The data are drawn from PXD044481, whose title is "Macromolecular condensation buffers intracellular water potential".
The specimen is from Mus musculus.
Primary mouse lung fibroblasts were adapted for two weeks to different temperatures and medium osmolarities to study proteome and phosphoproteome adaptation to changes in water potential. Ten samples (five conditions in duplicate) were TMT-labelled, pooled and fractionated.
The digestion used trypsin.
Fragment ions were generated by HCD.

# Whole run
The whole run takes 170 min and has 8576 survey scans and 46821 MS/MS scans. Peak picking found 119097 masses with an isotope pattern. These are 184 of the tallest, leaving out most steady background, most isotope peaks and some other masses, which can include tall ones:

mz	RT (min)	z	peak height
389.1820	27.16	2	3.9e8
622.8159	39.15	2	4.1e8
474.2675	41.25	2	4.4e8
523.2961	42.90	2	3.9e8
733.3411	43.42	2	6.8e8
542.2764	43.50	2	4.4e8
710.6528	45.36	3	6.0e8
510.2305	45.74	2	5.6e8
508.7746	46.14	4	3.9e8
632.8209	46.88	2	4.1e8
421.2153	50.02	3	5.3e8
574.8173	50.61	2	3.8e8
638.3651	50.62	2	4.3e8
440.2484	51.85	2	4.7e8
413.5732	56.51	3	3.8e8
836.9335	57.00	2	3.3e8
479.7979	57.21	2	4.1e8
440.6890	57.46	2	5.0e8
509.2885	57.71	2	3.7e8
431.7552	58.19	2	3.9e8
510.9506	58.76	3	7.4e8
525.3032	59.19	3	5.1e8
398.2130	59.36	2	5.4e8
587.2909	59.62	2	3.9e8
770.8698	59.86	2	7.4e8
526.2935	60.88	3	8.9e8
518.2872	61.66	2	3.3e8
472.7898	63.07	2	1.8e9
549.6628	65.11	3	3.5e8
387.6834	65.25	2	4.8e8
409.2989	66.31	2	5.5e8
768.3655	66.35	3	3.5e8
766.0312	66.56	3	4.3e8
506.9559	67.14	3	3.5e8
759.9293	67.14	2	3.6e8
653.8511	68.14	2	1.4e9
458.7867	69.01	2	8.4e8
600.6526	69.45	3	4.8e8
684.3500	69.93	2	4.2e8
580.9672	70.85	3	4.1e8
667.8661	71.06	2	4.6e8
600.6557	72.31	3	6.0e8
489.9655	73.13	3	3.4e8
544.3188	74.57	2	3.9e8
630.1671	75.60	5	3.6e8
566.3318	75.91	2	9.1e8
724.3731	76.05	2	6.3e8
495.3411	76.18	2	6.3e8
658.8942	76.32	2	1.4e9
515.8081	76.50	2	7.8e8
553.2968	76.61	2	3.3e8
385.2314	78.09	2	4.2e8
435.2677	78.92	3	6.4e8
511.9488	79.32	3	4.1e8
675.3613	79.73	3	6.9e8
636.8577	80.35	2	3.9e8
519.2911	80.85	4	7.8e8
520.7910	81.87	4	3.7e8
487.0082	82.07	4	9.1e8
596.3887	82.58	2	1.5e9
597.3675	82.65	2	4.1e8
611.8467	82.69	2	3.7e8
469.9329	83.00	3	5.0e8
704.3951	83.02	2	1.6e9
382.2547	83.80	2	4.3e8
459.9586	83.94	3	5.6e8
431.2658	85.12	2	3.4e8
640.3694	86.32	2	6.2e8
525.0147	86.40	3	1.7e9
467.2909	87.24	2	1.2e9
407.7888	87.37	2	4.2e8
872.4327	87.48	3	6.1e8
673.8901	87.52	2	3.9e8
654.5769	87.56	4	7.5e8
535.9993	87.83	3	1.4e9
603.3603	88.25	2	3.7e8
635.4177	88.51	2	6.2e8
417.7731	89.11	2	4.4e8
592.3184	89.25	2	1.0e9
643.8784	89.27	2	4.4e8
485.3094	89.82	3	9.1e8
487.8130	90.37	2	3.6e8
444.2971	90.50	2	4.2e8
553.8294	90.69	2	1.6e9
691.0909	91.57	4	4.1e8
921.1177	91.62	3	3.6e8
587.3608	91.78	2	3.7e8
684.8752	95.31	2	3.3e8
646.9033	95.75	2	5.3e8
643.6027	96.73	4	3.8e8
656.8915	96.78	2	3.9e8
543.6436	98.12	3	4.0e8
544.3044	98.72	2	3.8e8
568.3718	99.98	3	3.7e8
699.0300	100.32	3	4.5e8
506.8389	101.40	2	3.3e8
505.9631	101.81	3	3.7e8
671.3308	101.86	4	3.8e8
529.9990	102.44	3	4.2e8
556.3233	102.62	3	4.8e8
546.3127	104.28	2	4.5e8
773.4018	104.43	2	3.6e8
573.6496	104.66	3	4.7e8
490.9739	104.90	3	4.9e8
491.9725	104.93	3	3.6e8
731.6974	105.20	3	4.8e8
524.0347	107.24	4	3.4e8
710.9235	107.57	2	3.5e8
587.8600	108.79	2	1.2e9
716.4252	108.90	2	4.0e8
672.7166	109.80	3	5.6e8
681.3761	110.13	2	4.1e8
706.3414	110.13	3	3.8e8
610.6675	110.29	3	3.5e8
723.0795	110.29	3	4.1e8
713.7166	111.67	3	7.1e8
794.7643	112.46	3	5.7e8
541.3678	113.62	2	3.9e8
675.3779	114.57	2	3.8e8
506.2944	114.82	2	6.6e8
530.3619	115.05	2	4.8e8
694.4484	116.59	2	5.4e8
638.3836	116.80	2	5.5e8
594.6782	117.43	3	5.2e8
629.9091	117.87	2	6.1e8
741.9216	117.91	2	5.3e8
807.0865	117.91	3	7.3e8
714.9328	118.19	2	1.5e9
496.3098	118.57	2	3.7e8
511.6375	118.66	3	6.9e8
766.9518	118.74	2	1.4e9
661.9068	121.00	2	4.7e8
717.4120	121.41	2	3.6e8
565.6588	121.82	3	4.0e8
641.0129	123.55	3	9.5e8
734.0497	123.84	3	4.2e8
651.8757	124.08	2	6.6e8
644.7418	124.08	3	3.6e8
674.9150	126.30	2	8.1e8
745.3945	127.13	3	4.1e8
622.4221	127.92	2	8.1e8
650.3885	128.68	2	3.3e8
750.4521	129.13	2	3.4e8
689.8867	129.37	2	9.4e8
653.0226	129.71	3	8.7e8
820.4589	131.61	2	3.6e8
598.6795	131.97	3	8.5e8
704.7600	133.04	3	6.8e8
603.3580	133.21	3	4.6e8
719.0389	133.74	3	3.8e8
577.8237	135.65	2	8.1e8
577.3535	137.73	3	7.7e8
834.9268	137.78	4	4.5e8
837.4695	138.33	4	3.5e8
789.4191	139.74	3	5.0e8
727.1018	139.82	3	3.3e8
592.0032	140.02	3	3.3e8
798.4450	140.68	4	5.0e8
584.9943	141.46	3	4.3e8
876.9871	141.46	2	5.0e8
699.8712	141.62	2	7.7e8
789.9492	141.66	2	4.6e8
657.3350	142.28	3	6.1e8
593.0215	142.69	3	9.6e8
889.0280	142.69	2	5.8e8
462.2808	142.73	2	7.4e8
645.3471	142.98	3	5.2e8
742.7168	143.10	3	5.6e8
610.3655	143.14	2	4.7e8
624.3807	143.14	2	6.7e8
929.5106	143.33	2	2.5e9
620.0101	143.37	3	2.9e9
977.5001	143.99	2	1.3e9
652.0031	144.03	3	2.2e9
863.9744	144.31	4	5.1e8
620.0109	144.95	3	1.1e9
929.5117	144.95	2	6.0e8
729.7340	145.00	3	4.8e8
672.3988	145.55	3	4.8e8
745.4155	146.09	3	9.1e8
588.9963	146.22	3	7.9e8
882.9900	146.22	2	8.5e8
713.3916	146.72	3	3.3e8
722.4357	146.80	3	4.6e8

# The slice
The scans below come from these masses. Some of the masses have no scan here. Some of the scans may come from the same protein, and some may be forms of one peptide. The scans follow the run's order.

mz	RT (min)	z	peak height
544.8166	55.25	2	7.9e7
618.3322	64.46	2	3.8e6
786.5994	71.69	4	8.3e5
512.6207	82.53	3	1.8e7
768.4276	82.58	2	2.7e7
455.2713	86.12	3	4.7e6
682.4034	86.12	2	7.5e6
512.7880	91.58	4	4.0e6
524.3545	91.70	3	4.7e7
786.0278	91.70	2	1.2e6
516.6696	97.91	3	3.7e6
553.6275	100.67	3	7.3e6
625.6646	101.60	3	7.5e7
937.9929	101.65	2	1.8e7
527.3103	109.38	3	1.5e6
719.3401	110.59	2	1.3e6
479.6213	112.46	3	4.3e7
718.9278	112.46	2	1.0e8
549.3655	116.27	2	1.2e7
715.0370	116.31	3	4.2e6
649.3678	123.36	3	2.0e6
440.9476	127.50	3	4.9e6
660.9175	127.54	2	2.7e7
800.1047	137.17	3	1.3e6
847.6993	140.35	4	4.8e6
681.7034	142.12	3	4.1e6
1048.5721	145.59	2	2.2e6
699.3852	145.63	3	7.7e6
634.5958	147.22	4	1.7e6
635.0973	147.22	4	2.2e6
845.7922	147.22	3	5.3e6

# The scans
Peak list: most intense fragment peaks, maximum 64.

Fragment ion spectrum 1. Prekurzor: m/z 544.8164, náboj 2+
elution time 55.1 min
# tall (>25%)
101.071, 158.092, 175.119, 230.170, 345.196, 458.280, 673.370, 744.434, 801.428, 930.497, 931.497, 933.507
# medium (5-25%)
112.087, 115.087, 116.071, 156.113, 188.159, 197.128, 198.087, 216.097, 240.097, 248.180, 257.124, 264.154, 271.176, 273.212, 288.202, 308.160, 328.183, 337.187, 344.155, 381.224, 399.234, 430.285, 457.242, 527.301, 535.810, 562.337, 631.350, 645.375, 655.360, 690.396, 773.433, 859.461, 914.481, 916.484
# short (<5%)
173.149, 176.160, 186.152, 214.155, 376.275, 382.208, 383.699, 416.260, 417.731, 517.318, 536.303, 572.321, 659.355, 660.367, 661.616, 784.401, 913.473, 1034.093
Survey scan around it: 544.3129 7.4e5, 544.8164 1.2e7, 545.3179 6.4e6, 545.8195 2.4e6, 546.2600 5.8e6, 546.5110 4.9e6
Fragment assignments: 175.12 [y1 +R]; 288.20 [y2 +I]; 416.26 [y3 +Q]; 631.35 [y5 +SQ]; 744.43 [y6 +L]; 345.20 [b1 +(+229.16)-D]; 458.28 [b2 +L]; 673.37 [b4 +SQ]; 801.43 [b5 +Q]; 158.09 [y1-NH3]; 271.18 [y2-NH3]; 399.23 [y3-NH3]; 527.30 [b3-H2O]; 655.36 [b4-H2O]; 784.40 [b5-NH3]; 430.29 [a2]; 517.32 [a3]; 645.38 [a4]; 773.43 [a5]; 535.81 [precursor-H2O++]; 536.30 [precursor-NH3++]; 198.09 [internal SQ-H2O]; 216.10 [internal SQ]; 257.12 [internal QQ]; 344.16 [internal SQQ]; 457.24 [internal LSQQ]; 101.07 [imm Q]; 112.09 [imm R-NH3]; 230.17 [intact tag]
Interpretation: (+229.16)-DLSQQIR
Confidence: 0.95
Next best: none

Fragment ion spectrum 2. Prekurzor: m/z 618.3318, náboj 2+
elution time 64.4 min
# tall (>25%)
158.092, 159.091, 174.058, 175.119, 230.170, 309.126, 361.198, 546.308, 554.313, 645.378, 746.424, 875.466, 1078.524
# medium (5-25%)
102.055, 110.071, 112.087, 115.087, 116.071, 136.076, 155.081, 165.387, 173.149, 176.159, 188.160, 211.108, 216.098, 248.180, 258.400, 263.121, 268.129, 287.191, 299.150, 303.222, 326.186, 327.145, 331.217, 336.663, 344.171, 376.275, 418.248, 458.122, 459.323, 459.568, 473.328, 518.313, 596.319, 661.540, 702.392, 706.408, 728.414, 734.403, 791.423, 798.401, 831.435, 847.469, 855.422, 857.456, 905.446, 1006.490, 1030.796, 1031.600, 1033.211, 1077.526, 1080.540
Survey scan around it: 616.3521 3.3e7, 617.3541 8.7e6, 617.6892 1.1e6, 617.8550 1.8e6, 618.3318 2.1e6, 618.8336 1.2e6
Fragment assignments: 175.12 [y1 +R]; 361.20 [y2 +W]; 905.45 [y7]; 331.22 [b1 +(+229.16)-T]; 418.25 [b2 +S]; 546.31 [b3 +Q]; 645.38 [b4 +V]; 746.42 [b5 +T]; 875.47 [b6 +E]; 158.09 [y1-NH3]; 344.17 [y2-NH3]; 728.41 [b5-H2O]; 857.46 [b6-H2O]; 303.22 [a1]; 518.31 [a3]; 847.47 [a6]; 216.10 [internal SQ]; 102.06 [imm E]; 112.09 [imm R-NH3]; 159.09 [imm W]; 230.17 [intact tag]
Interpretation: (+229.16)-TSQVTEWR
Confidence: 0.99
Next best: none

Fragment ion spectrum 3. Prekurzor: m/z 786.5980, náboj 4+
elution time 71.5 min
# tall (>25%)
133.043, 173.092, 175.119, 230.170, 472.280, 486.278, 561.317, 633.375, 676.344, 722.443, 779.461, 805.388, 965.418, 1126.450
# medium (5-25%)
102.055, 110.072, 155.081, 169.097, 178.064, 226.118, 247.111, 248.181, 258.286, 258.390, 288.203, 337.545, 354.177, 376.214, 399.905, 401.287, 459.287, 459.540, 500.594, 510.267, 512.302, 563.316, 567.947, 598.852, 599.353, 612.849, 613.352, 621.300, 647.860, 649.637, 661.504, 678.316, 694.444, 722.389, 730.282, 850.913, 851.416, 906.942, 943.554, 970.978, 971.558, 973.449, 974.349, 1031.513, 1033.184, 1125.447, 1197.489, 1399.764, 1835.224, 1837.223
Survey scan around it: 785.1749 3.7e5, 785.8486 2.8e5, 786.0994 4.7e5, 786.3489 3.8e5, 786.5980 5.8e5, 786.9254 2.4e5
Fragment assignments: 175.12 [y1 +R]; 288.20 [y2 +L]; 401.29 [y3 +L]; 561.32 [y4 +C(+57.02)]; 676.34 [y5 +D]; 805.39 [y6 +E]; 965.42 [y7 +C(+57.02)]; 1125.45 [y8 +C(+57.02)]; 971.56 [b4]; 486.28 [b4++]; 563.32 [b6++ +PG]; 612.85 [b7++ +V]; 850.91 [b11++]; 943.55 [a4]; 102.06 [imm E]; 110.07 [imm H]; 133.04 [imm C(cam)]; 230.17 [intact tag]; 613.35 [b7++ 13C]; 851.42 [b11++ 13C]; 1126.45 [y8 13C]
Interpretation: (+229.16)-K(+229.16)C(+57.02)SHPGVC(+57.02)NSDEDAC(+57.02)C(+57.02)EDC(+57.02)LLR with an M+3 precursor
Confidence: 0.50
Next best: (+229.16)-K(+229.16)C(+57.02)SHPGVC(+57.02)N(+0.98)SDEDAC(+57.02)C(+57.02)EDC(+57.02)LLR with an M+2 precursor, probability 0.45
Either deamidation, or the instrument picked a heavier isotope.

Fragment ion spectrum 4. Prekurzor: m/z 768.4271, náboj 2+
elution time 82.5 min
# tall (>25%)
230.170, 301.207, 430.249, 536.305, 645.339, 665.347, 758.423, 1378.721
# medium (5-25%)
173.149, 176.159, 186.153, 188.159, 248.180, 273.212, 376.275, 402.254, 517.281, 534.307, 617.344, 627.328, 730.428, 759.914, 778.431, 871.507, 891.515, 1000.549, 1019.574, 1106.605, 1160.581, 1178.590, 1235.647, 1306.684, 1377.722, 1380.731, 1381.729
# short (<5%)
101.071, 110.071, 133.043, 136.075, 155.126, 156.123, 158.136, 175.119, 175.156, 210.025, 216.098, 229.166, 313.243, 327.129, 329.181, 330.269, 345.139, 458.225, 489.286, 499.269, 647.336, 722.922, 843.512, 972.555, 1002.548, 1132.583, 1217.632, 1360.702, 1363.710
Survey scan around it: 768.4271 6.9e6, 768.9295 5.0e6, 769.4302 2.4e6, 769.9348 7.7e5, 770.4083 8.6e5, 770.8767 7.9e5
Fragment assignments: 376.28 [y1 +K(+229.16)]; 536.31 [y2 +C(+57.02)]; 665.35 [y3 +E]; 778.43 [y4 +L]; 891.52 [y5 +L]; 1019.57 [y6 +Q]; 1106.61 [y7 +S]; 1235.65 [y8 +E]; 301.21 [b1 +(+229.16)-A]; 430.25 [b2 +E]; 517.28 [b3 +S]; 645.34 [b4 +Q]; 758.42 [b5 +L]; 871.51 [b6 +L]; 1000.55 [b7 +E]; 1160.58 [b8 +C(+57.02)]; 647.34 [y3-H2O]; 1002.55 [y6-NH3]; 1217.63 [y8-H2O]; 499.27 [b3-H2O]; 627.33 [b4-H2O]; 273.21 [a1]; 402.25 [a2]; 489.29 [a3]; 617.34 [a4]; 730.43 [a5]; 843.51 [a6]; 972.56 [a7]; 1132.58 [a8]; 759.91 [precursor-NH3++]; 216.10 [internal SQ]; 327.13 [internal ESQ-H2O]; 329.18 [internal SQL]; 345.14 [internal ESQ]; 458.23 [internal ESQL]; 101.07 [imm Q]; 133.04 [imm C(cam)]; 230.17 [intact tag]
Interpretation: (+229.16)-AESQLLEC(+57.02)K(+229.16)
Confidence: 0.99
Next best: none

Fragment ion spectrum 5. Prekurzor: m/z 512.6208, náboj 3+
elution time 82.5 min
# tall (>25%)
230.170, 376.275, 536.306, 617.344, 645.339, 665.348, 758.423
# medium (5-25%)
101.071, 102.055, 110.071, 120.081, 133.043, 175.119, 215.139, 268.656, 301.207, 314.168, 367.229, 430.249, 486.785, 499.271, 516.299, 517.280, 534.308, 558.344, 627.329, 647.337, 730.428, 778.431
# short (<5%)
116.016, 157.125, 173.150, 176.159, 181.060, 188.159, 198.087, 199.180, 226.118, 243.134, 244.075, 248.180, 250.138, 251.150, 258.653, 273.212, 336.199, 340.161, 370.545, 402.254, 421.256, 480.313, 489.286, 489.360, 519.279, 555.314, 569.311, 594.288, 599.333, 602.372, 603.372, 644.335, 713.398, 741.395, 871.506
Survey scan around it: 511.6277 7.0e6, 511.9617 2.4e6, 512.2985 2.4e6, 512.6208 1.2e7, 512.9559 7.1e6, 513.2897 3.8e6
The same neutral mass as scan 4, at another charge and at about the same time. The peaks in common include that scan's b3, b4, b5, b6, y1, y2, y3 and y4.
Fragment assignments: 376.28 [y1 +K(+229.16)]; 536.31 [y2 +C(+57.02)]; 268.66 [y2++]; 665.35 [y3 +E]; 778.43 [y4 +L]; 301.21 [b1 +(+229.16)-A]; 430.25 [b2 +E]; 517.28 [b3 +S]; 645.34 [b4 +Q]; 758.42 [b5 +L]; 871.51 [b6 +L]; 519.28 [y2-NH3]; 647.34 [y3-H2O]; 499.27 [b3-H2O]; 627.33 [b4-H2O]; 741.40 [b5-NH3]; 273.21 [a1]; 402.25 [a2]; 489.29 [a3]; 617.34 [a4]; 730.43 [a5]; 215.14 [internal LE-CO]; 243.13 [internal LE]; 101.07 [imm Q]; 102.06 [imm E]; 133.04 [imm C(cam)]; 230.17 [intact tag]
Interpretation: (+229.16)-AESQLLEC(+57.02)K(+229.16)
Confidence: 0.99
Next best: none

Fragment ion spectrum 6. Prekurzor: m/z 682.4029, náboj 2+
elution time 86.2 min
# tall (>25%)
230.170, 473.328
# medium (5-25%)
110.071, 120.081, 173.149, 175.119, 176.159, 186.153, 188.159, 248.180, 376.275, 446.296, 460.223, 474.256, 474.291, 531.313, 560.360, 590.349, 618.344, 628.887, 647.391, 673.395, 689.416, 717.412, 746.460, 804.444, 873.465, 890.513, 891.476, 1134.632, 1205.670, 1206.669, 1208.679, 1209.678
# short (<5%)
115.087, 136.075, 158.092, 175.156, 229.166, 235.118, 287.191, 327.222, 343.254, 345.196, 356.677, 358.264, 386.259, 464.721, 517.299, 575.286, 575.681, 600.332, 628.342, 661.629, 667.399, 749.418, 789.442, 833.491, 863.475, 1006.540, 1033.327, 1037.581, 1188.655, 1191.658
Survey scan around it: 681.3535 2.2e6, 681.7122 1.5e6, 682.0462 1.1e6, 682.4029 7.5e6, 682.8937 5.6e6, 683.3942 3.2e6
Fragment assignments: 376.28 [y1 +K(+229.16)]; 473.33 [y2 +P]; 560.36 [y3 +S]; 647.39 [y4 +S]; 746.46 [y5 +V]; 833.49 [y6 +S]; 890.51 [y7 +G]; 1037.58 [y8 +F]; 327.22 [b1 +(+229.16)-P]; 474.29 [b2 +F]; 531.31 [b3 +G]; 618.34 [b4 +S]; 717.41 [b5 +V]; 804.44 [b6 +S]; 891.48 [b7 +S]; 358.26 [y1-H2O]; 600.33 [b4-H2O]; 873.47 [b7-H2O]; 446.30 [a2]; 590.35 [a4]; 689.42 [a5]; 863.48 [a7]; 673.40 [precursor-H2O++]; 120.08 [imm F]; 230.17 [intact tag]
Interpretation: (+229.16)-PFGSVSSPK(+229.16)
Confidence: 0.99
Next best: none

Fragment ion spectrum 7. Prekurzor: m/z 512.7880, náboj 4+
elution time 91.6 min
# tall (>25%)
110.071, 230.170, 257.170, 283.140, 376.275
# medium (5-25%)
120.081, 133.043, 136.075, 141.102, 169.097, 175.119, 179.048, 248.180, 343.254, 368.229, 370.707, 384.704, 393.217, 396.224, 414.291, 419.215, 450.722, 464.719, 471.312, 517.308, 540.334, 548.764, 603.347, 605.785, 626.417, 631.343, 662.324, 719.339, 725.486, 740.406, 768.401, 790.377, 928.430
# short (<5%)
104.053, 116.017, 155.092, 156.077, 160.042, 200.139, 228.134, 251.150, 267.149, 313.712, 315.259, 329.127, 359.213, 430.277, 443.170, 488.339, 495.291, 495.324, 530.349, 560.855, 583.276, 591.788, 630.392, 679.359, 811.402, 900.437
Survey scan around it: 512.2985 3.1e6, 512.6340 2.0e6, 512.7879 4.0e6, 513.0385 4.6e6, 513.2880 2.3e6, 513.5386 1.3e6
Fragment assignments: 376.28 [y1 +K(+229.16)]; 257.17 [y2++ +H]; 626.42 [y3 +L]; 313.71 [y3++]; 725.49 [y4 +V]; 560.86 [y8++]; 343.25 [b1 +(+229.16)-I]; 414.29 [b2 +A]; 471.31 [b3 +G]; 631.34 [b4 +C(+57.02)]; 768.40 [b5 +H]; 384.70 [b5++]; 928.43 [b6 +C(+57.02)]; 464.72 [b6++]; 548.76 [b8++ +PA]; 605.79 [b9++ +N]; 662.32 [b10++ +L]; 495.32 [y2-H2O]; 315.26 [a1]; 603.35 [a4]; 740.41 [a5]; 900.44 [a6]; 141.10 [internal PA-CO]; 169.10 [internal PA]; 200.14 [internal NL-CO]; 228.13 [internal NL]; 251.15 [internal LH]; 283.14 [internal PAN]; 329.13 [internal C(+57.02)PA]; 396.22 [internal PANL]; 443.17 [internal C(+57.02)PAN]; 495.29 [internal PANLV]; 110.07 [imm H]; 133.04 [imm C(cam)]; 230.17 [intact tag]
Interpretation: (+229.16)-IAGC(+57.02)HC(+57.02)PANLVLHK(+229.16)
Confidence: 0.99
Next best: none

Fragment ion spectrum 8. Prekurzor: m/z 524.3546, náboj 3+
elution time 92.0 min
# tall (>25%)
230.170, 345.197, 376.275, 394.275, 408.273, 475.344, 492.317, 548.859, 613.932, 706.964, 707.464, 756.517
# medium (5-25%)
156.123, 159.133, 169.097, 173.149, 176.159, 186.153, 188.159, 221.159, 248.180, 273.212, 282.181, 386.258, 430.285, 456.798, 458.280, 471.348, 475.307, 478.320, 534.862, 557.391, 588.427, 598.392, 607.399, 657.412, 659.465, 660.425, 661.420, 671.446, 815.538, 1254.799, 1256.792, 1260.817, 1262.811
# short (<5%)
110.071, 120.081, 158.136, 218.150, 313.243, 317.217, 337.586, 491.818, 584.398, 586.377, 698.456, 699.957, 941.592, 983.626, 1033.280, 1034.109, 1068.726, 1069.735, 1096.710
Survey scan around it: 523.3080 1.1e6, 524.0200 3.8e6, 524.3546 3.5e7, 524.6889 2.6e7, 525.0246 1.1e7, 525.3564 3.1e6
Fragment assignments: 376.28 [y1 +K(+229.16)]; 475.34 [y2 +V]; 588.43 [y3 +I]; 659.47 [y4 +A]; 756.52 [y5 +P]; 557.39 [y6++ +K(+229.16)]; 613.93 [y7++ +L]; 345.20 [b1 +(+229.16)-D]; 458.28 [b2 +L]; 815.54 [b3 +K(+229.16)]; 408.27 [b3++]; 456.80 [b4++ +P]; 983.63 [b5 +A]; 492.32 [b5++]; 1096.71 [b6 +I]; 548.86 [b6++]; 598.39 [b7++ +V]; 430.29 [a2]; 169.10 [internal PA]; 282.18 [internal PAI]; 471.35 [internal LK(+229.16)]; 230.17 [intact tag]
Interpretation: (+229.16)-DLK(+229.16)PAIVK(+229.16)
Confidence: 0.99
Next best: none

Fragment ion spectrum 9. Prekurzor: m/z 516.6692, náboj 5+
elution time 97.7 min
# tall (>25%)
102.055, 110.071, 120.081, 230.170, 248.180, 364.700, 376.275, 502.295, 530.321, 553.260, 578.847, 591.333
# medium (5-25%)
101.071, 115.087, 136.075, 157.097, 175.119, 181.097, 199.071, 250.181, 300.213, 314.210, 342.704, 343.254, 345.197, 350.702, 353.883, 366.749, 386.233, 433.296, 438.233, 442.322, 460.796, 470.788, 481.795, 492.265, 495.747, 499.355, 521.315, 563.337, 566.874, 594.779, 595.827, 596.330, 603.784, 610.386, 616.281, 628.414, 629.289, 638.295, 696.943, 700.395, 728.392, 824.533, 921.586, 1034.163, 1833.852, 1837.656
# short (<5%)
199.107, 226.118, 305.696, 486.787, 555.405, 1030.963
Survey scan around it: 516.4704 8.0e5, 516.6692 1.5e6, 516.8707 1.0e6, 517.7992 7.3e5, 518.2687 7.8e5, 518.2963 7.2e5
Fragment assignments: 376.28 [y1 +K(+229.16)]; 366.75 [y4++ +TVR]; 481.80 [y6++ +TE]; 530.32 [y7++ +P]; 353.88 [y7+++]; 578.85 [y8++ +P]; 386.23 [y8+++]; 345.20 [b1 +(+229.16)-D]; 492.27 [b2 +F]; 591.33 [b3 +V]; 728.39 [b4 +H]; 364.70 [b4++]; 438.23 [b5++ +F]; 495.75 [b6++ +D]; 553.26 [b7++ +D]; 603.78 [b8++ +T]; 521.32 [y7-H2O++]; 594.78 [b8-H2O++]; 638.30 [b9-H2O++]; 563.34 [a3]; 700.40 [a4]; 181.10 [internal PT-H2O]; 199.11 [internal PT]; 102.06 [imm E]; 110.07 [imm H]; 120.08 [imm F]; 230.17 [intact tag]
Interpretation: (+229.16)-DFVHFDDTSEPPTETVRK(+229.16) with an M+1 precursor
Confidence: 0.99
Next best: none

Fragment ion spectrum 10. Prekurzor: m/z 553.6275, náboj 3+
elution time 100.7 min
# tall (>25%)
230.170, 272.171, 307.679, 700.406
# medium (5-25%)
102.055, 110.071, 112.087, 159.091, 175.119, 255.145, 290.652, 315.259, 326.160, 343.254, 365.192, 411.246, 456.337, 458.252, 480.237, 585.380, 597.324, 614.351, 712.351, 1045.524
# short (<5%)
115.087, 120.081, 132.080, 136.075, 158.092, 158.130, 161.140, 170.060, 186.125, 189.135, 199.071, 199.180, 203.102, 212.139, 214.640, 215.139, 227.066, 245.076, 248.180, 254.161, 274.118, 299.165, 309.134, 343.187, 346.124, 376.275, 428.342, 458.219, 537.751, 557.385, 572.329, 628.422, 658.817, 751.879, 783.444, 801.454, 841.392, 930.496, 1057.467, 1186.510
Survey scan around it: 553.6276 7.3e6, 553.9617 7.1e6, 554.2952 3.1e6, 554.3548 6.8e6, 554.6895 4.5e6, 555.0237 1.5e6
Fragment assignments: 175.12 [y1 +R]; 272.17 [y2 +P]; 214.64 [y3++ +R]; 614.35 [y4 +W]; 307.68 [y4++]; 365.19 [y5++ +D]; 480.24 [y7++ +TE]; 537.75 [y8++ +D]; 658.82 [y10++ +IE]; 343.25 [b1 +(+229.16)-L]; 456.34 [b2 +I]; 585.38 [b3 +E]; 700.41 [b4 +D]; 801.45 [b5 +T]; 930.50 [b6 +E]; 1045.52 [b7 +D]; 158.09 [y1-NH3]; 254.16 [y2-H2O]; 255.15 [y2-NH3]; 411.25 [y3-NH3]; 597.32 [y4-NH3]; 299.17 [y4-NH3++]; 712.35 [y5-NH3]; 841.39 [y6-NH3]; 1057.47 [y8-NH3]; 1186.51 [y9-NH3]; 783.44 [b5-H2O]; 315.26 [a1]; 428.34 [a2]; 557.39 [a3]; 227.07 [internal ED-H2O]; 245.08 [internal ED]; 343.19 [internal WR]; 346.12 [internal EDT]; 102.06 [imm E]; 112.09 [imm R-NH3]; 159.09 [imm W]; 230.17 [intact tag]
Interpretation: (+229.16)-LIEDTEDWRPR
Confidence: 0.99
Next best: none

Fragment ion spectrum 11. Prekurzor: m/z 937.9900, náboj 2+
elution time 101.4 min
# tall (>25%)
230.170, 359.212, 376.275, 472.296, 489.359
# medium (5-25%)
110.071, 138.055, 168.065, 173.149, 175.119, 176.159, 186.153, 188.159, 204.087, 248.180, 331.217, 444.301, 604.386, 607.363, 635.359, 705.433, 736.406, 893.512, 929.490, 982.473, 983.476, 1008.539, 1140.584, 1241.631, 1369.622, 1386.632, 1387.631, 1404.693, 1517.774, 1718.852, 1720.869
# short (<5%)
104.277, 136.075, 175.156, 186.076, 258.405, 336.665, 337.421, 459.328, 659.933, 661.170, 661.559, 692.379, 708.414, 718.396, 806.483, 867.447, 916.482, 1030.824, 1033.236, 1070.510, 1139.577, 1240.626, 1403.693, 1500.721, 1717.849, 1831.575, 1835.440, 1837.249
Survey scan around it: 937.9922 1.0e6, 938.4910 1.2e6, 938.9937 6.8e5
Fragment assignments: 376.28 [y1 +K(+229.16)]; 489.36 [y2 +I]; 604.39 [y3 +D]; 705.43 [y4 +T]; 806.48 [y5 +T]; 893.51 [y6 +S]; 1008.54 [y7 +D]; 1139.58 [y8 +M]; 1240.63 [y9 +T]; 1403.69 [y10 +Y]; 359.21 [b1 +(+229.16)-E]; 472.30 [b2 +I]; 635.36 [b3 +Y]; 736.41 [b4 +T]; 867.45 [b5 +M]; 982.47 [b6 +D]; 1386.63 [b10]; 718.40 [b4-H2O]; 331.22 [a1]; 444.30 [a2]; 607.36 [a3]; 708.41 [a4]; 136.08 [imm Y]; 230.17 [intact tag]; 983.48 [b6 13C]; 1140.58 [y8 13C]
Interpretation: (+229.16)-EIYTMDSTTDIK(+229.16)
Confidence: 0.99
Next best: none

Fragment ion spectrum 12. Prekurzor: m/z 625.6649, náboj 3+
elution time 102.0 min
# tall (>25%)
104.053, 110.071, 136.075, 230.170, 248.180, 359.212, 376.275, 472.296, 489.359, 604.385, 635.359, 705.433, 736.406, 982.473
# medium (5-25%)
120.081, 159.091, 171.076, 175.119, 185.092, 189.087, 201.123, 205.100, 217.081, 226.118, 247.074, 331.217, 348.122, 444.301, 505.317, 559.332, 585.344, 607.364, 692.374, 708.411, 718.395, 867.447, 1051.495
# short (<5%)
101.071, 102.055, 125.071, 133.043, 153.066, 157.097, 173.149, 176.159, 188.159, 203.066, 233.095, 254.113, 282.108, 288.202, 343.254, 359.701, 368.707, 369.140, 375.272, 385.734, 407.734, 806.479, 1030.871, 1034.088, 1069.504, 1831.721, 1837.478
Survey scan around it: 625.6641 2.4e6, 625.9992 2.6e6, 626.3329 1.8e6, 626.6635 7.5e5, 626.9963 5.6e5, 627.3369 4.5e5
The same neutral mass as scan 11, at another charge. The peaks in common include that scan's b4, b5, b6, y1, y2, y3, y4 and y5.
Fragment assignments: 376.28 [y1 +K(+229.16)]; 489.36 [y2 +I]; 604.39 [y3 +D]; 705.43 [y4 +T]; 806.48 [y5 +T]; 359.21 [b1 +(+229.16)-E]; 472.30 [b2 +I]; 635.36 [b3 +Y]; 736.41 [b4 +T]; 867.45 [b5 +M]; 982.47 [b6 +D]; 1069.50 [b7 +S]; 718.40 [b4-H2O]; 1051.50 [b7-H2O]; 331.22 [a1]; 444.30 [a2]; 607.36 [a3]; 708.41 [a4]; 171.08 [internal ST-H2O]; 189.09 [internal ST]; 203.07 [internal DS]; 205.10 [internal TM-CO]; 217.08 [internal TD]; 233.10 [internal TM]; 247.07 [internal MD]; 348.12 [internal TMD]; 102.06 [imm E]; 104.05 [imm M]; 136.08 [imm Y]; 230.17 [intact tag]
Interpretation: (+229.16)-EIYTMDSTTDIK(+229.16)
Confidence: 0.99
Next best: none

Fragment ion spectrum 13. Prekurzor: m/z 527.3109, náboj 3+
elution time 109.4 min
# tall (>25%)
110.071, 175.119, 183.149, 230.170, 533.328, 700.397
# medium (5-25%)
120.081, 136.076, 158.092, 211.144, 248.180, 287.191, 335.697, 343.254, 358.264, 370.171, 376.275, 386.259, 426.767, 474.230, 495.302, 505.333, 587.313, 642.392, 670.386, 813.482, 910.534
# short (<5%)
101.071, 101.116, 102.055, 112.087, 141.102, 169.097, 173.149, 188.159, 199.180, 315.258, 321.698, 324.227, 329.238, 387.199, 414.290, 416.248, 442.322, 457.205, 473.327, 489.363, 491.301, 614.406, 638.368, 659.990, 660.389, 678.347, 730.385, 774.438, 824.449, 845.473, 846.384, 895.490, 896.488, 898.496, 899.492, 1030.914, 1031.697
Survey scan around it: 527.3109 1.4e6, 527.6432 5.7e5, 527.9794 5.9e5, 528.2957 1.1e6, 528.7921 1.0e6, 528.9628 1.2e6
Fragment assignments: 175.12 [y1 +R]; 387.20 [y3 +PD]; 474.23 [y4 +S]; 587.31 [y5 +I]; 700.40 [y6 +I]; 813.48 [y7 +I]; 910.53 [y8 +P]; 287.19 [b1 +(+229.16)-G]; 386.26 [b2 +V]; 533.33 [b3 +F]; 670.39 [b4 +H]; 335.70 [b4++]; 158.09 [y1-NH3]; 370.17 [y3-NH3]; 457.21 [y4-NH3]; 638.37 [y11-H2O++]; 358.26 [a2]; 505.33 [a3]; 642.39 [a4]; 183.15 [internal PI-CO]; 211.14 [internal PI]; 324.23 [internal PII]; 110.07 [imm H]; 112.09 [imm R-NH3]; 120.08 [imm F]; 230.17 [intact tag]
Interpretation: (+229.16)-GVFHPIIISPDR
Confidence: 0.99
Next best: none

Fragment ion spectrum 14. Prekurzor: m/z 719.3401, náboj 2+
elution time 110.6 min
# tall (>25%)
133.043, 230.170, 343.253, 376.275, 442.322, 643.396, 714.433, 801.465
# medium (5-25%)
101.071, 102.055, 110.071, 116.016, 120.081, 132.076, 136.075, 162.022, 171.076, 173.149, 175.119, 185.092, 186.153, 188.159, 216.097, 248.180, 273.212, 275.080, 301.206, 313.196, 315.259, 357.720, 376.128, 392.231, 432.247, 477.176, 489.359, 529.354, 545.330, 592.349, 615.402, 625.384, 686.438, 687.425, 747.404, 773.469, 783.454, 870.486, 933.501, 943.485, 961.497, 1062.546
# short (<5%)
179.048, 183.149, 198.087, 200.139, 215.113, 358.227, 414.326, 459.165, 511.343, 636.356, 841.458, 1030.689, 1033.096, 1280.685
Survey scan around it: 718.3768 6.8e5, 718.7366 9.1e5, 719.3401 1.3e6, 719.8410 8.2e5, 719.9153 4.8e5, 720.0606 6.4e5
Fragment assignments: 376.28 [y1 +K(+229.16)]; 961.50 [y6]; 1062.55 [y7 +T]; 376.13 [b2 +(+42.01)-M(+15.99)W]; 477.18 [b3 +T]; 943.49 [y6-H2O]; 459.17 [b3-H2O]; 102.06 [imm E]; 230.17 [intact tag]
Interpretation: (+42.01)-M(+15.99)WTPTEEEK(+229.16)
Confidence: 0.85
Next best: none

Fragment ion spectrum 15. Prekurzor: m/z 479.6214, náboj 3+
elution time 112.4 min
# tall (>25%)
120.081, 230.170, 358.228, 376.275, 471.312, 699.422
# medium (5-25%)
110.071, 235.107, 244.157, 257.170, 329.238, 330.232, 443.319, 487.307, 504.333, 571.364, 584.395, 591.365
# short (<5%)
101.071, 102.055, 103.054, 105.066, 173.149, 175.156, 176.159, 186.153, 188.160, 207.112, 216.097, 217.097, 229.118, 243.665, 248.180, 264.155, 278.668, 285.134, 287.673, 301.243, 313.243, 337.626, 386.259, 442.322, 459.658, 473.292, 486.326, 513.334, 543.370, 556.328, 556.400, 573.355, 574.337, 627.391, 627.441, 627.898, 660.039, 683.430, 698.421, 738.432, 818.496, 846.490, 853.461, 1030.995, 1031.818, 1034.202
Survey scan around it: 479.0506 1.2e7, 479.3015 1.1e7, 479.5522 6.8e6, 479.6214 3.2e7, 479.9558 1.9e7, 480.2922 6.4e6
Fragment assignments: 376.28 [y1 +K(+229.16)]; 504.33 [y2 +Q]; 591.37 [y3 +S]; 738.43 [y4 +F]; 853.46 [y5 +D]; 358.23 [b1 +(+229.16)-Q]; 471.31 [b2 +L]; 584.40 [b3 +L]; 699.42 [b4 +D]; 846.49 [b5 +F]; 486.33 [y2-H2O]; 487.31 [y2-NH3]; 244.16 [y2-NH3++]; 573.36 [y3-H2O]; 574.34 [y3-NH3]; 287.67 [y3-NH3++]; 330.23 [a1]; 443.32 [a2]; 556.40 [a3]; 818.50 [a5]; 207.11 [internal FS-CO]; 216.10 [internal SQ]; 217.10 [internal FS-H2O]; 229.12 [internal LD]; 235.11 [internal FS]; 101.07 [imm Q]; 120.08 [imm F]; 230.17 [intact tag]
Interpretation: (+229.16)-QLLDFSQK(+229.16)
Confidence: 0.99
Next best: none

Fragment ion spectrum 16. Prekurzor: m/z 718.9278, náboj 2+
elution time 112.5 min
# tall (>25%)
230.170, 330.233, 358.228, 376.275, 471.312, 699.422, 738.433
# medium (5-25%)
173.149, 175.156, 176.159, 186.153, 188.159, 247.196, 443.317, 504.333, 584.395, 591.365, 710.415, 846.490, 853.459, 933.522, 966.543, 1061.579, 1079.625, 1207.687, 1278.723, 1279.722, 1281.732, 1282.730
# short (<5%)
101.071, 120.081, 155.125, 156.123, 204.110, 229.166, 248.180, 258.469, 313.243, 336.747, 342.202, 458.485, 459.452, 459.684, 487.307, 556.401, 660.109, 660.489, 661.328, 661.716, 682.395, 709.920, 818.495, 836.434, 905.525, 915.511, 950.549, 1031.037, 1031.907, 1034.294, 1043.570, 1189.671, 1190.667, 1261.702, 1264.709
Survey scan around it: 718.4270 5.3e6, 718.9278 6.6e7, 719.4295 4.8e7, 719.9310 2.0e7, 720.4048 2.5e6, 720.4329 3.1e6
Same neutral mass as scan 15, at another charge and at about the same time. The peaks in common include scan 15's b3, b4, b5, y1, y2, y3, y4 and y5.
Fragment assignments: 376.28 [y1 +K(+229.16)]; 504.33 [y2 +Q]; 591.37 [y3 +S]; 738.43 [y4 +F]; 853.46 [y5 +D]; 966.54 [y6 +L]; 1079.63 [y7 +L]; 358.23 [b1 +(+229.16)-Q]; 471.31 [b2 +L]; 584.40 [b3 +L]; 699.42 [b4 +D]; 846.49 [b5 +F]; 933.52 [b6 +S]; 1061.58 [b7 +Q]; 487.31 [y2-NH3]; 836.43 [y5-NH3]; 682.40 [b4-NH3]; 915.51 [b6-H2O]; 1043.57 [b7-H2O]; 330.23 [a1]; 443.32 [a2]; 556.40 [a3]; 818.50 [a5]; 905.53 [a6]; 709.92 [precursor-H2O++]; 710.42 [precursor-NH3++]; 342.20 [internal LLD]; 101.07 [imm Q]; 120.08 [imm F]; 230.17 [intact tag]
Interpretation: (+229.16)-QLLDFSQK(+229.16)
Confidence: 0.99
Next best: none

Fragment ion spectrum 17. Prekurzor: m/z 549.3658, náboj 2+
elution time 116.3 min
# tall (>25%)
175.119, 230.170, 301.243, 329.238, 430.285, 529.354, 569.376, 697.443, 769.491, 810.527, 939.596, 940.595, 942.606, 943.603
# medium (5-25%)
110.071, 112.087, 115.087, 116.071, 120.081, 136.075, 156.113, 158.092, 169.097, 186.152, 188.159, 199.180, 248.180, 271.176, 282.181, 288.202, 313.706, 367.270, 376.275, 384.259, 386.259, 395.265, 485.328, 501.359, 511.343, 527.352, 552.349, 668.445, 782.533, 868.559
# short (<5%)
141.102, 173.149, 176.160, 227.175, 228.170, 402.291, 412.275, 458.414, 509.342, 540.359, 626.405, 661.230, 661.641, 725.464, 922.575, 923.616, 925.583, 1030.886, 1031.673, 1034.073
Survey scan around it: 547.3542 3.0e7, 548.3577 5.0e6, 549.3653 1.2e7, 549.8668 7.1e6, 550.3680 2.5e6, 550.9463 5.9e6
Fragment assignments: 175.12 [y1 +R]; 288.20 [y2 +L]; 569.38 [y5 +PAL]; 668.45 [y6 +V]; 769.49 [y7 +T]; 329.24 [b1 +(+229.16)-V]; 430.29 [b2 +T]; 529.35 [b3 +V]; 626.41 [b4 +P]; 697.44 [b5 +A]; 810.53 [b6 +L]; 923.62 [b7 +L]; 158.09 [y1-NH3]; 271.18 [y2-NH3]; 384.26 [y3-NH3]; 552.35 [y5-NH3]; 412.28 [b2-H2O]; 511.34 [b3-H2O]; 301.24 [a1]; 402.29 [a2]; 501.36 [a3]; 782.53 [a6]; 540.36 [precursor-H2O++]; 141.10 [internal PA-CO]; 169.10 [internal PA]; 199.18 [internal LL-CO]; 227.18 [internal LL]; 282.18 [internal PAL]; 395.27 [internal PALL]; 112.09 [imm R-NH3]; 230.17 [intact tag]
Interpretation: (+229.16)-VTVPALLR
Confidence: 0.99
Next best: none

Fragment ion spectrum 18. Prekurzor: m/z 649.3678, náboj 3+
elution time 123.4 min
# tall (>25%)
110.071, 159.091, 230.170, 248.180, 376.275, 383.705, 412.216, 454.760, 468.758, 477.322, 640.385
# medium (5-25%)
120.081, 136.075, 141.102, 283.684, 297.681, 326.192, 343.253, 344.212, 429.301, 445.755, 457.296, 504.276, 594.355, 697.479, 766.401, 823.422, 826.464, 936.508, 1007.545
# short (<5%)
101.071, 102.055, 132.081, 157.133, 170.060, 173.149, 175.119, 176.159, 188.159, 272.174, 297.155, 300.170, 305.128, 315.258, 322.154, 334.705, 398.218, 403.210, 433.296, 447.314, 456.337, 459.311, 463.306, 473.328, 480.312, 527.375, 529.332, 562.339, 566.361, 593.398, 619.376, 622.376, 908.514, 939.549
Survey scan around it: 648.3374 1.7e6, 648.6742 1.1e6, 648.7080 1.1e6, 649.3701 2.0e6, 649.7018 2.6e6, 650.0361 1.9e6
Fragment assignments: 376.28 [y1 +K(+229.16)]; 477.32 [y2 +T]; 640.39 [y3 +Y]; 826.46 [y4 +W]; 939.55 [y5 +I]; 562.34 [y7++ +LA]; 344.21 [b1 +(+229.16)-N]; 457.30 [b2 +L]; 594.36 [b3 +H]; 297.68 [b3++]; 326.19 [b4++ +G]; 766.40 [b5 +D]; 383.71 [b5++]; 823.42 [b6 +G]; 412.22 [b6++]; 936.51 [b7 +L]; 468.76 [b7++]; 1007.55 [b8 +A]; 504.28 [b8++]; 459.31 [y2-H2O]; 622.38 [y3-H2O]; 403.21 [b6-H2O++]; 429.30 [a2]; 566.36 [a3]; 908.51 [a7]; 272.17 [internal IW-CO]; 300.17 [internal IW]; 110.07 [imm H]; 136.08 [imm Y]; 159.09 [imm W]; 230.17 [intact tag]
Interpretation: (+229.16)-NLHGDGLAIWYTK(+229.16)
Confidence: 0.99
Next best: none

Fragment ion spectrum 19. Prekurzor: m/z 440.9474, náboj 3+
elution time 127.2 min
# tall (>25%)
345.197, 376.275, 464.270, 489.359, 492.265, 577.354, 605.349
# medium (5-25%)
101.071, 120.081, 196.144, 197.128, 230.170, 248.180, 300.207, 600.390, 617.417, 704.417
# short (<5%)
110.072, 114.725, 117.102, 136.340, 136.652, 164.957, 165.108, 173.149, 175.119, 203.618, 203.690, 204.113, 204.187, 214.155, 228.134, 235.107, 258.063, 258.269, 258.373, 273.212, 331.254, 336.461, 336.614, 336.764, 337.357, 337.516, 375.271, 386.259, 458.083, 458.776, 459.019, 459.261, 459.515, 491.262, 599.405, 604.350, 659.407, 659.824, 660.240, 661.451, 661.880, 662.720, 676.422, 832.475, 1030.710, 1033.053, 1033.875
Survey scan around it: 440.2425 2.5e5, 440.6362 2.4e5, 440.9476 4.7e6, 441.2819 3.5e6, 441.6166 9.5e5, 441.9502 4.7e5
Fragment assignments: 376.28 [y1 +K(+229.16)]; 489.36 [y2 +I]; 617.42 [y3 +Q]; 345.20 [b1 +(+229.16)-D]; 492.27 [b2 +F]; 605.35 [b3 +L]; 704.42 [b4 +V]; 832.48 [b5 +Q]; 599.41 [y3-H2O]; 600.39 [y3-NH3]; 464.27 [a2]; 577.35 [a3]; 676.42 [a4]; 228.13 [internal VQ]; 101.07 [imm Q]; 120.08 [imm F]; 230.17 [intact tag]
Interpretation: (+229.16)-DFLVQIK(+229.16)
Confidence: 0.99
Next best: none

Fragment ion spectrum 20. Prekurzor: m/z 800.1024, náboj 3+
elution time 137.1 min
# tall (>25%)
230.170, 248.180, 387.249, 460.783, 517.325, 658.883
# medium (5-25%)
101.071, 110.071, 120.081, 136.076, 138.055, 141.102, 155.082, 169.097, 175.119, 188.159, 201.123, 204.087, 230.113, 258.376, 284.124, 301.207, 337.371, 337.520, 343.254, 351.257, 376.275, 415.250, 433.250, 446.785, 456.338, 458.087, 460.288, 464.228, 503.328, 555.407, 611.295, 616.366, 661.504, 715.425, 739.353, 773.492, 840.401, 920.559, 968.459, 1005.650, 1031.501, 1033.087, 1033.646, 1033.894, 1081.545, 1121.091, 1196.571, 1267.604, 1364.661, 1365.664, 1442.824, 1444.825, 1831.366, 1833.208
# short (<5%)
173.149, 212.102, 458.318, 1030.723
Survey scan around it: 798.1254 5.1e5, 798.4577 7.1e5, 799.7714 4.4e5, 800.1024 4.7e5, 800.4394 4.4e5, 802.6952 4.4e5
Fragment assignments: 175.12 [y1 +R]; 464.23 [y4 +AMS]; 611.30 [y5 +F]; 739.35 [y6 +Q]; 840.40 [y7 +T]; 968.46 [y8 +Q]; 1081.55 [y9 +I]; 1196.57 [y10 +D]; 1267.60 [y11 +A]; 1364.66 [y12 +P]; 301.21 [b1 +(+229.16)-A]; 773.49 [b3 +K(+229.16)D]; 387.25 [b3++]; 920.56 [b4 +F]; 460.78 [b4++]; 1033.65 [b5 +L]; 517.33 [b5++]; 658.88 [b8++ +PAD]; 715.43 [b9++ +I]; 1005.65 [a5]; 141.10 [internal PA-CO]; 169.10 [internal PA]; 212.10 [internal QT-H2O]; 230.11 [internal QT]; 284.12 [internal PAD]; 101.07 [imm Q]; 120.08 [imm F]; 230.17 [intact tag]; 1365.66 [y12 13C]
Interpretation: (+229.16)-AK(+229.16)DFLPADIQTQFAMSR with an M+1 precursor
Confidence: 0.99
Next best: none

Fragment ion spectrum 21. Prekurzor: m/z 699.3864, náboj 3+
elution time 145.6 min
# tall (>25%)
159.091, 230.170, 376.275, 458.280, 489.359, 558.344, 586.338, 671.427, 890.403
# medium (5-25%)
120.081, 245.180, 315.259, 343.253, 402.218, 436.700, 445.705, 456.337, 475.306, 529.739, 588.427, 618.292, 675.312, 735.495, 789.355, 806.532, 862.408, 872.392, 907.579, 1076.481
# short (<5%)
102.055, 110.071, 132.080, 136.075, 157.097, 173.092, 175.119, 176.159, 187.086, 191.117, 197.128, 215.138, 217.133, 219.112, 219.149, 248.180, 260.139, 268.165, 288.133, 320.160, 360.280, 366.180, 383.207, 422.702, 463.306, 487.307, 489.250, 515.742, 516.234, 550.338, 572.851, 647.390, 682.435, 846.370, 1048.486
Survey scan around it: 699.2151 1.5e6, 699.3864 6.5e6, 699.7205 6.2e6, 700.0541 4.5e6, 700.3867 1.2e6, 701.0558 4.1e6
Fragment assignments: 376.28 [y1 +K(+229.16)]; 489.36 [y2 +L]; 245.18 [y2++]; 588.43 [y3 +V]; 735.50 [y4 +F]; 806.53 [y5 +A]; 907.58 [y6 +T]; 402.22 [b2 +(+229.16)-GN(+0.98)]; 489.25 [b3 +S]; 618.29 [b4 +E]; 675.31 [b5 +G]; 789.36 [b6 +N]; 890.40 [b7 +T]; 1076.48 [b8 +W]; 872.39 [b7-H2O]; 862.41 [a7]; 1048.49 [a8]; 173.09 [internal TA]; 191.12 [internal AF-CO]; 197.13 [internal LT-H2O]; 215.14 [internal LT]; 219.11 [internal AF]; 260.14 [internal TW-CO]; 288.13 [internal TW]; 320.16 [internal TAF]; 102.06 [imm E]; 120.08 [imm F]; 159.09 [imm W]; 230.17 [intact tag]
Interpretation: (+229.16)-GN(+0.98)SEGNTWLTAFVLK(+229.16)
Confidence: 0.98
Next best: none

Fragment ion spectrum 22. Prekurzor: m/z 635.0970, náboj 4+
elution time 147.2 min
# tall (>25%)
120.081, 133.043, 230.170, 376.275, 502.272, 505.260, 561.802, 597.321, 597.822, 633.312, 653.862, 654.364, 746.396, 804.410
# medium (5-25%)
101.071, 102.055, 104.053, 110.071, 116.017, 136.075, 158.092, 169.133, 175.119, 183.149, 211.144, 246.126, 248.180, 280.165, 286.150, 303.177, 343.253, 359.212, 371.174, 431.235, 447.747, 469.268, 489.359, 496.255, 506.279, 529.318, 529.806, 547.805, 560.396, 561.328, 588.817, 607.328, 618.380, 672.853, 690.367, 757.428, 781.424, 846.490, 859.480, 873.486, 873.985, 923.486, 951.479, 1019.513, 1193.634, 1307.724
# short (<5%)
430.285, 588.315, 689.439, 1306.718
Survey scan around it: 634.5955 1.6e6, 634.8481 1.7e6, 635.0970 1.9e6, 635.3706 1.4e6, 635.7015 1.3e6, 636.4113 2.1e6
Fragment assignments: 175.12 [y1 +R]; 303.18 [y2 +Q]; 431.24 [y3 +Q]; 502.27 [y4 +A]; 633.31 [y5 +M]; 746.40 [y6 +L]; 859.48 [y7 +L]; 1019.51 [y8 +C(+57.02)]; 529.32 [b3 +(+229.16)-DAL]; 757.43 [b5 +LD]; 447.75 [b6++ +H]; 505.26 [b7++ +D]; 561.80 [b8++ +L]; 1193.63 [b9 +A]; 597.32 [b9++]; 1306.72 [b10 +L]; 653.86 [b10++]; 158.09 [y1-NH3]; 286.15 [y2-NH3]; 496.26 [b7-H2O++]; 588.32 [b9-H2O++]; 183.15 [internal LP-CO]; 211.14 [internal LP]; 371.17 [internal PLC(+57.02)]; 101.07 [imm Q]; 104.05 [imm M]; 110.07 [imm H]; 133.04 [imm C(cam)]; 230.17 [intact tag]; 588.82 [b9-H2O++ 13C]; 597.82 [b9++ 13C]; 654.36 [b10++ 13C]; 1307.72 [b10 13C]
Interpretation: (+229.16)-DALLDHDLALPLC(+57.02)LLMAQQR with an M+2 precursor
Confidence: 0.99
Next best: none

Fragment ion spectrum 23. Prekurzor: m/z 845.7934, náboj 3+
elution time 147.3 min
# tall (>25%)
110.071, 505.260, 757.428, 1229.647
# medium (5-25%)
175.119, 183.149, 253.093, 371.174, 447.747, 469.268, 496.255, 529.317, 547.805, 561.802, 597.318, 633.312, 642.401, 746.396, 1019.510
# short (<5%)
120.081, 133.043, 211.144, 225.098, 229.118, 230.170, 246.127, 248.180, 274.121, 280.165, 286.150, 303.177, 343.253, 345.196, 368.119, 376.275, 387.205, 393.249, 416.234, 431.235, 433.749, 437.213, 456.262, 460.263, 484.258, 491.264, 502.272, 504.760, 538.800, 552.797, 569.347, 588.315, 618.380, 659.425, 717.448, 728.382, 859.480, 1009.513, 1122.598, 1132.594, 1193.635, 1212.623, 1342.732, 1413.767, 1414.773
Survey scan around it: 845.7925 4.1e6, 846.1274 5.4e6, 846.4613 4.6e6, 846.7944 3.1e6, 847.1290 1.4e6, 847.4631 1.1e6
Fragment assignments: 175.12 [y1 +R]; 303.18 [y2 +Q]; 431.24 [y3 +Q]; 502.27 [y4 +A]; 633.31 [y5 +M]; 746.40 [y6 +L]; 859.48 [y7 +L]; 1019.51 [y8 +C(+57.02)]; 1132.59 [y9 +L]; 1229.65 [y10 +P]; 1342.73 [y11 +L]; 1413.77 [y12 +A]; 345.20 [b1 +(+229.16)-D]; 416.23 [b2 +A]; 529.32 [b3 +L]; 642.40 [b4 +L]; 757.43 [b5 +D]; 447.75 [b6++ +H]; 1009.51 [b7 +D]; 505.26 [b7++]; 1122.60 [b8 +L]; 561.80 [b8++]; 1193.64 [b9 +A]; 597.32 [b9++]; 286.15 [y2-NH3]; 484.26 [y4-H2O]; 1212.62 [y10-NH3]; 496.26 [b7-H2O++]; 552.80 [b8-H2O++]; 588.32 [b9-H2O++]; 183.15 [internal LP-CO]; 211.14 [internal LP]; 225.10 [internal DH-CO]; 229.12 [internal LD]; 246.13 [internal LC(+57.02)-CO]; 253.09 [internal DH]; 274.12 [internal LC(+57.02)]; 368.12 [internal DHD]; 371.17 [internal PLC(+57.02)]; 387.21 [internal LC(+57.02)L]; 437.21 [internal HDLA]; 728.38 [internal PLC(+57.02)LLM]; 110.07 [imm H]; 133.04 [imm C(cam)]; 230.17 [intact tag]; 1414.77 [y12 13C]
Interpretation: (+229.16)-DALLDHDLALPLC(+57.02)LLMAQQR
Confidence: 0.99
Next best: none

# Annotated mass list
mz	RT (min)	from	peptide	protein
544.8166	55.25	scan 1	(+229.16)-DLSQQIR	Tpr
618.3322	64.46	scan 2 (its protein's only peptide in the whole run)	(+229.16)-TSQVTEWR	Snx8 (rests on one peptide)
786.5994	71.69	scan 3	(+229.16)-K(+229.16)C(+57.02)SHPGVC(+57.02)NSDEDAC(+57.02)C(+57.02)EDC(+57.02)LLR with an M+3 precursor (uncertain)	Bmper
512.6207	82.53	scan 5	(+229.16)-AESQLLEC(+57.02)K(+229.16)	Tpr
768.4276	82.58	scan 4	(+229.16)-AESQLLEC(+57.02)K(+229.16)	Tpr
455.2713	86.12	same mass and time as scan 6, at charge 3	(+229.16)-PFGSVSSPK(+229.16)	Pdlim5
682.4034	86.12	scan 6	(+229.16)-PFGSVSSPK(+229.16)	Pdlim5
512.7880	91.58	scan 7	(+229.16)-IAGC(+57.02)HC(+57.02)PANLVLHK(+229.16)	Bmper
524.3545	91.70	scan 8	(+229.16)-DLK(+229.16)PAIVK(+229.16)	A2M of Bos taurus, a contaminant
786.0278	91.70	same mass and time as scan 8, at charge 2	(+229.16)-DLK(+229.16)PAIVK(+229.16)	A2M of Bos taurus, a contaminant
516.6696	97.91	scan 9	(+229.16)-DFVHFDDTSEPPTETVRK(+229.16) with an M+1 precursor	A2M of Bos taurus, a contaminant
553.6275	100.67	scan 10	(+229.16)-LIEDTEDWRPR	Pdlim5
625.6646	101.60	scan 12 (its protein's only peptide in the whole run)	(+229.16)-EIYTMDSTTDIK(+229.16)	Lamp1 (rests on one peptide)
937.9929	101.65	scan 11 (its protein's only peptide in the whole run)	(+229.16)-EIYTMDSTTDIK(+229.16)	Lamp1 (rests on one peptide)
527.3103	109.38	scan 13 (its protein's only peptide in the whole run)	(+229.16)-GVFHPIIISPDR	Aox1 (rests on one peptide)
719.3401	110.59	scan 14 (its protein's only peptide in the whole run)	(+42.01)-M(+15.99)WTPTEEEK(+229.16)	Dock3 (rests on one peptide)
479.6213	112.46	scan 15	(+229.16)-QLLDFSQK(+229.16)	Xpo1
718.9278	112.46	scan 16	(+229.16)-QLLDFSQK(+229.16)	Xpo1
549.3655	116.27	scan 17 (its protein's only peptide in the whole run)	(+229.16)-VTVPALLR	Acy3 (rests on one peptide)
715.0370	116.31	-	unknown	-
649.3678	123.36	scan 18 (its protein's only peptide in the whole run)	(+229.16)-NLHGDGLAIWYTK(+229.16)	Lman2l (rests on one peptide)
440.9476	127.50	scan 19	(+229.16)-DFLVQIK(+229.16)	Xpo1
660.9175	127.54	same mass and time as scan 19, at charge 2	(+229.16)-DFLVQIK(+229.16)	Xpo1
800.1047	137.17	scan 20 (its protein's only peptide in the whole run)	(+229.16)-AK(+229.16)DFLPADIQTQFAMSR with an M+1 precursor	Snx8 (rests on one peptide)
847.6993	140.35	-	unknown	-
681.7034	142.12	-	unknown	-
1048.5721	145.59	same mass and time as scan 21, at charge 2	(+229.16)-GN(+0.98)SEGNTWLTAFVLK(+229.16)	A2M of Bos taurus, a contaminant
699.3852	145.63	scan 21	(+229.16)-GN(+0.98)SEGNTWLTAFVLK(+229.16)	A2M of Bos taurus, a contaminant
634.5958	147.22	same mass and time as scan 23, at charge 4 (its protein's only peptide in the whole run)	(+229.16)-DALLDHDLALPLC(+57.02)LLMAQQR	Thoc2 (rests on one peptide)
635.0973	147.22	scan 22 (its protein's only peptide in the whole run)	(+229.16)-DALLDHDLALPLC(+57.02)LLMAQQR with an M+2 precursor	Thoc2 (rests on one peptide)
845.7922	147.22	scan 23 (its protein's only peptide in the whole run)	(+229.16)-DALLDHDLALPLC(+57.02)LLMAQQR	Thoc2 (rests on one peptide)

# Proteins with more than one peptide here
- Scans 1, 4 and 5: 2 peptides of Nucleoprotein TPR (Tpr, F6ZDS4). These scans cover residues 569-575 and 1194-1202 of its 2431 residues.
- Scans 2 and 20: 2 peptides of Sorting nexin-8 (Snx8, Q8CFD4). These scans cover residues 35-42 and 201-217 of its 459 residues.
- Scans 3 and 7: 2 peptides of BMP-binding endothelial regulator protein (Bmper, Q8CJ69). These scans cover residues 271-292 and 660-673 of its 685 residues.
- Scans 6 and 10: 2 peptides of PDZ and LIM domain protein 5 (Pdlim5, Q8CI51). These scans cover residues 131-139 and 264-274 of its 591 residues.
- Scans 8, 9 and 21: 3 peptides of Alpha-2-macroglobulin (A2M, Q7SIH1, Bos taurus), a common contaminant. These scans cover residues 718-735, 1070-1084 and 1477-1484 of its 1510 residues.
- Scans 15, 16 and 19: 2 peptides of Exportin-1 (Xpo1, Q6P5F9). These scans cover residues 15-22 and 1017-1023 of its 1071 residues.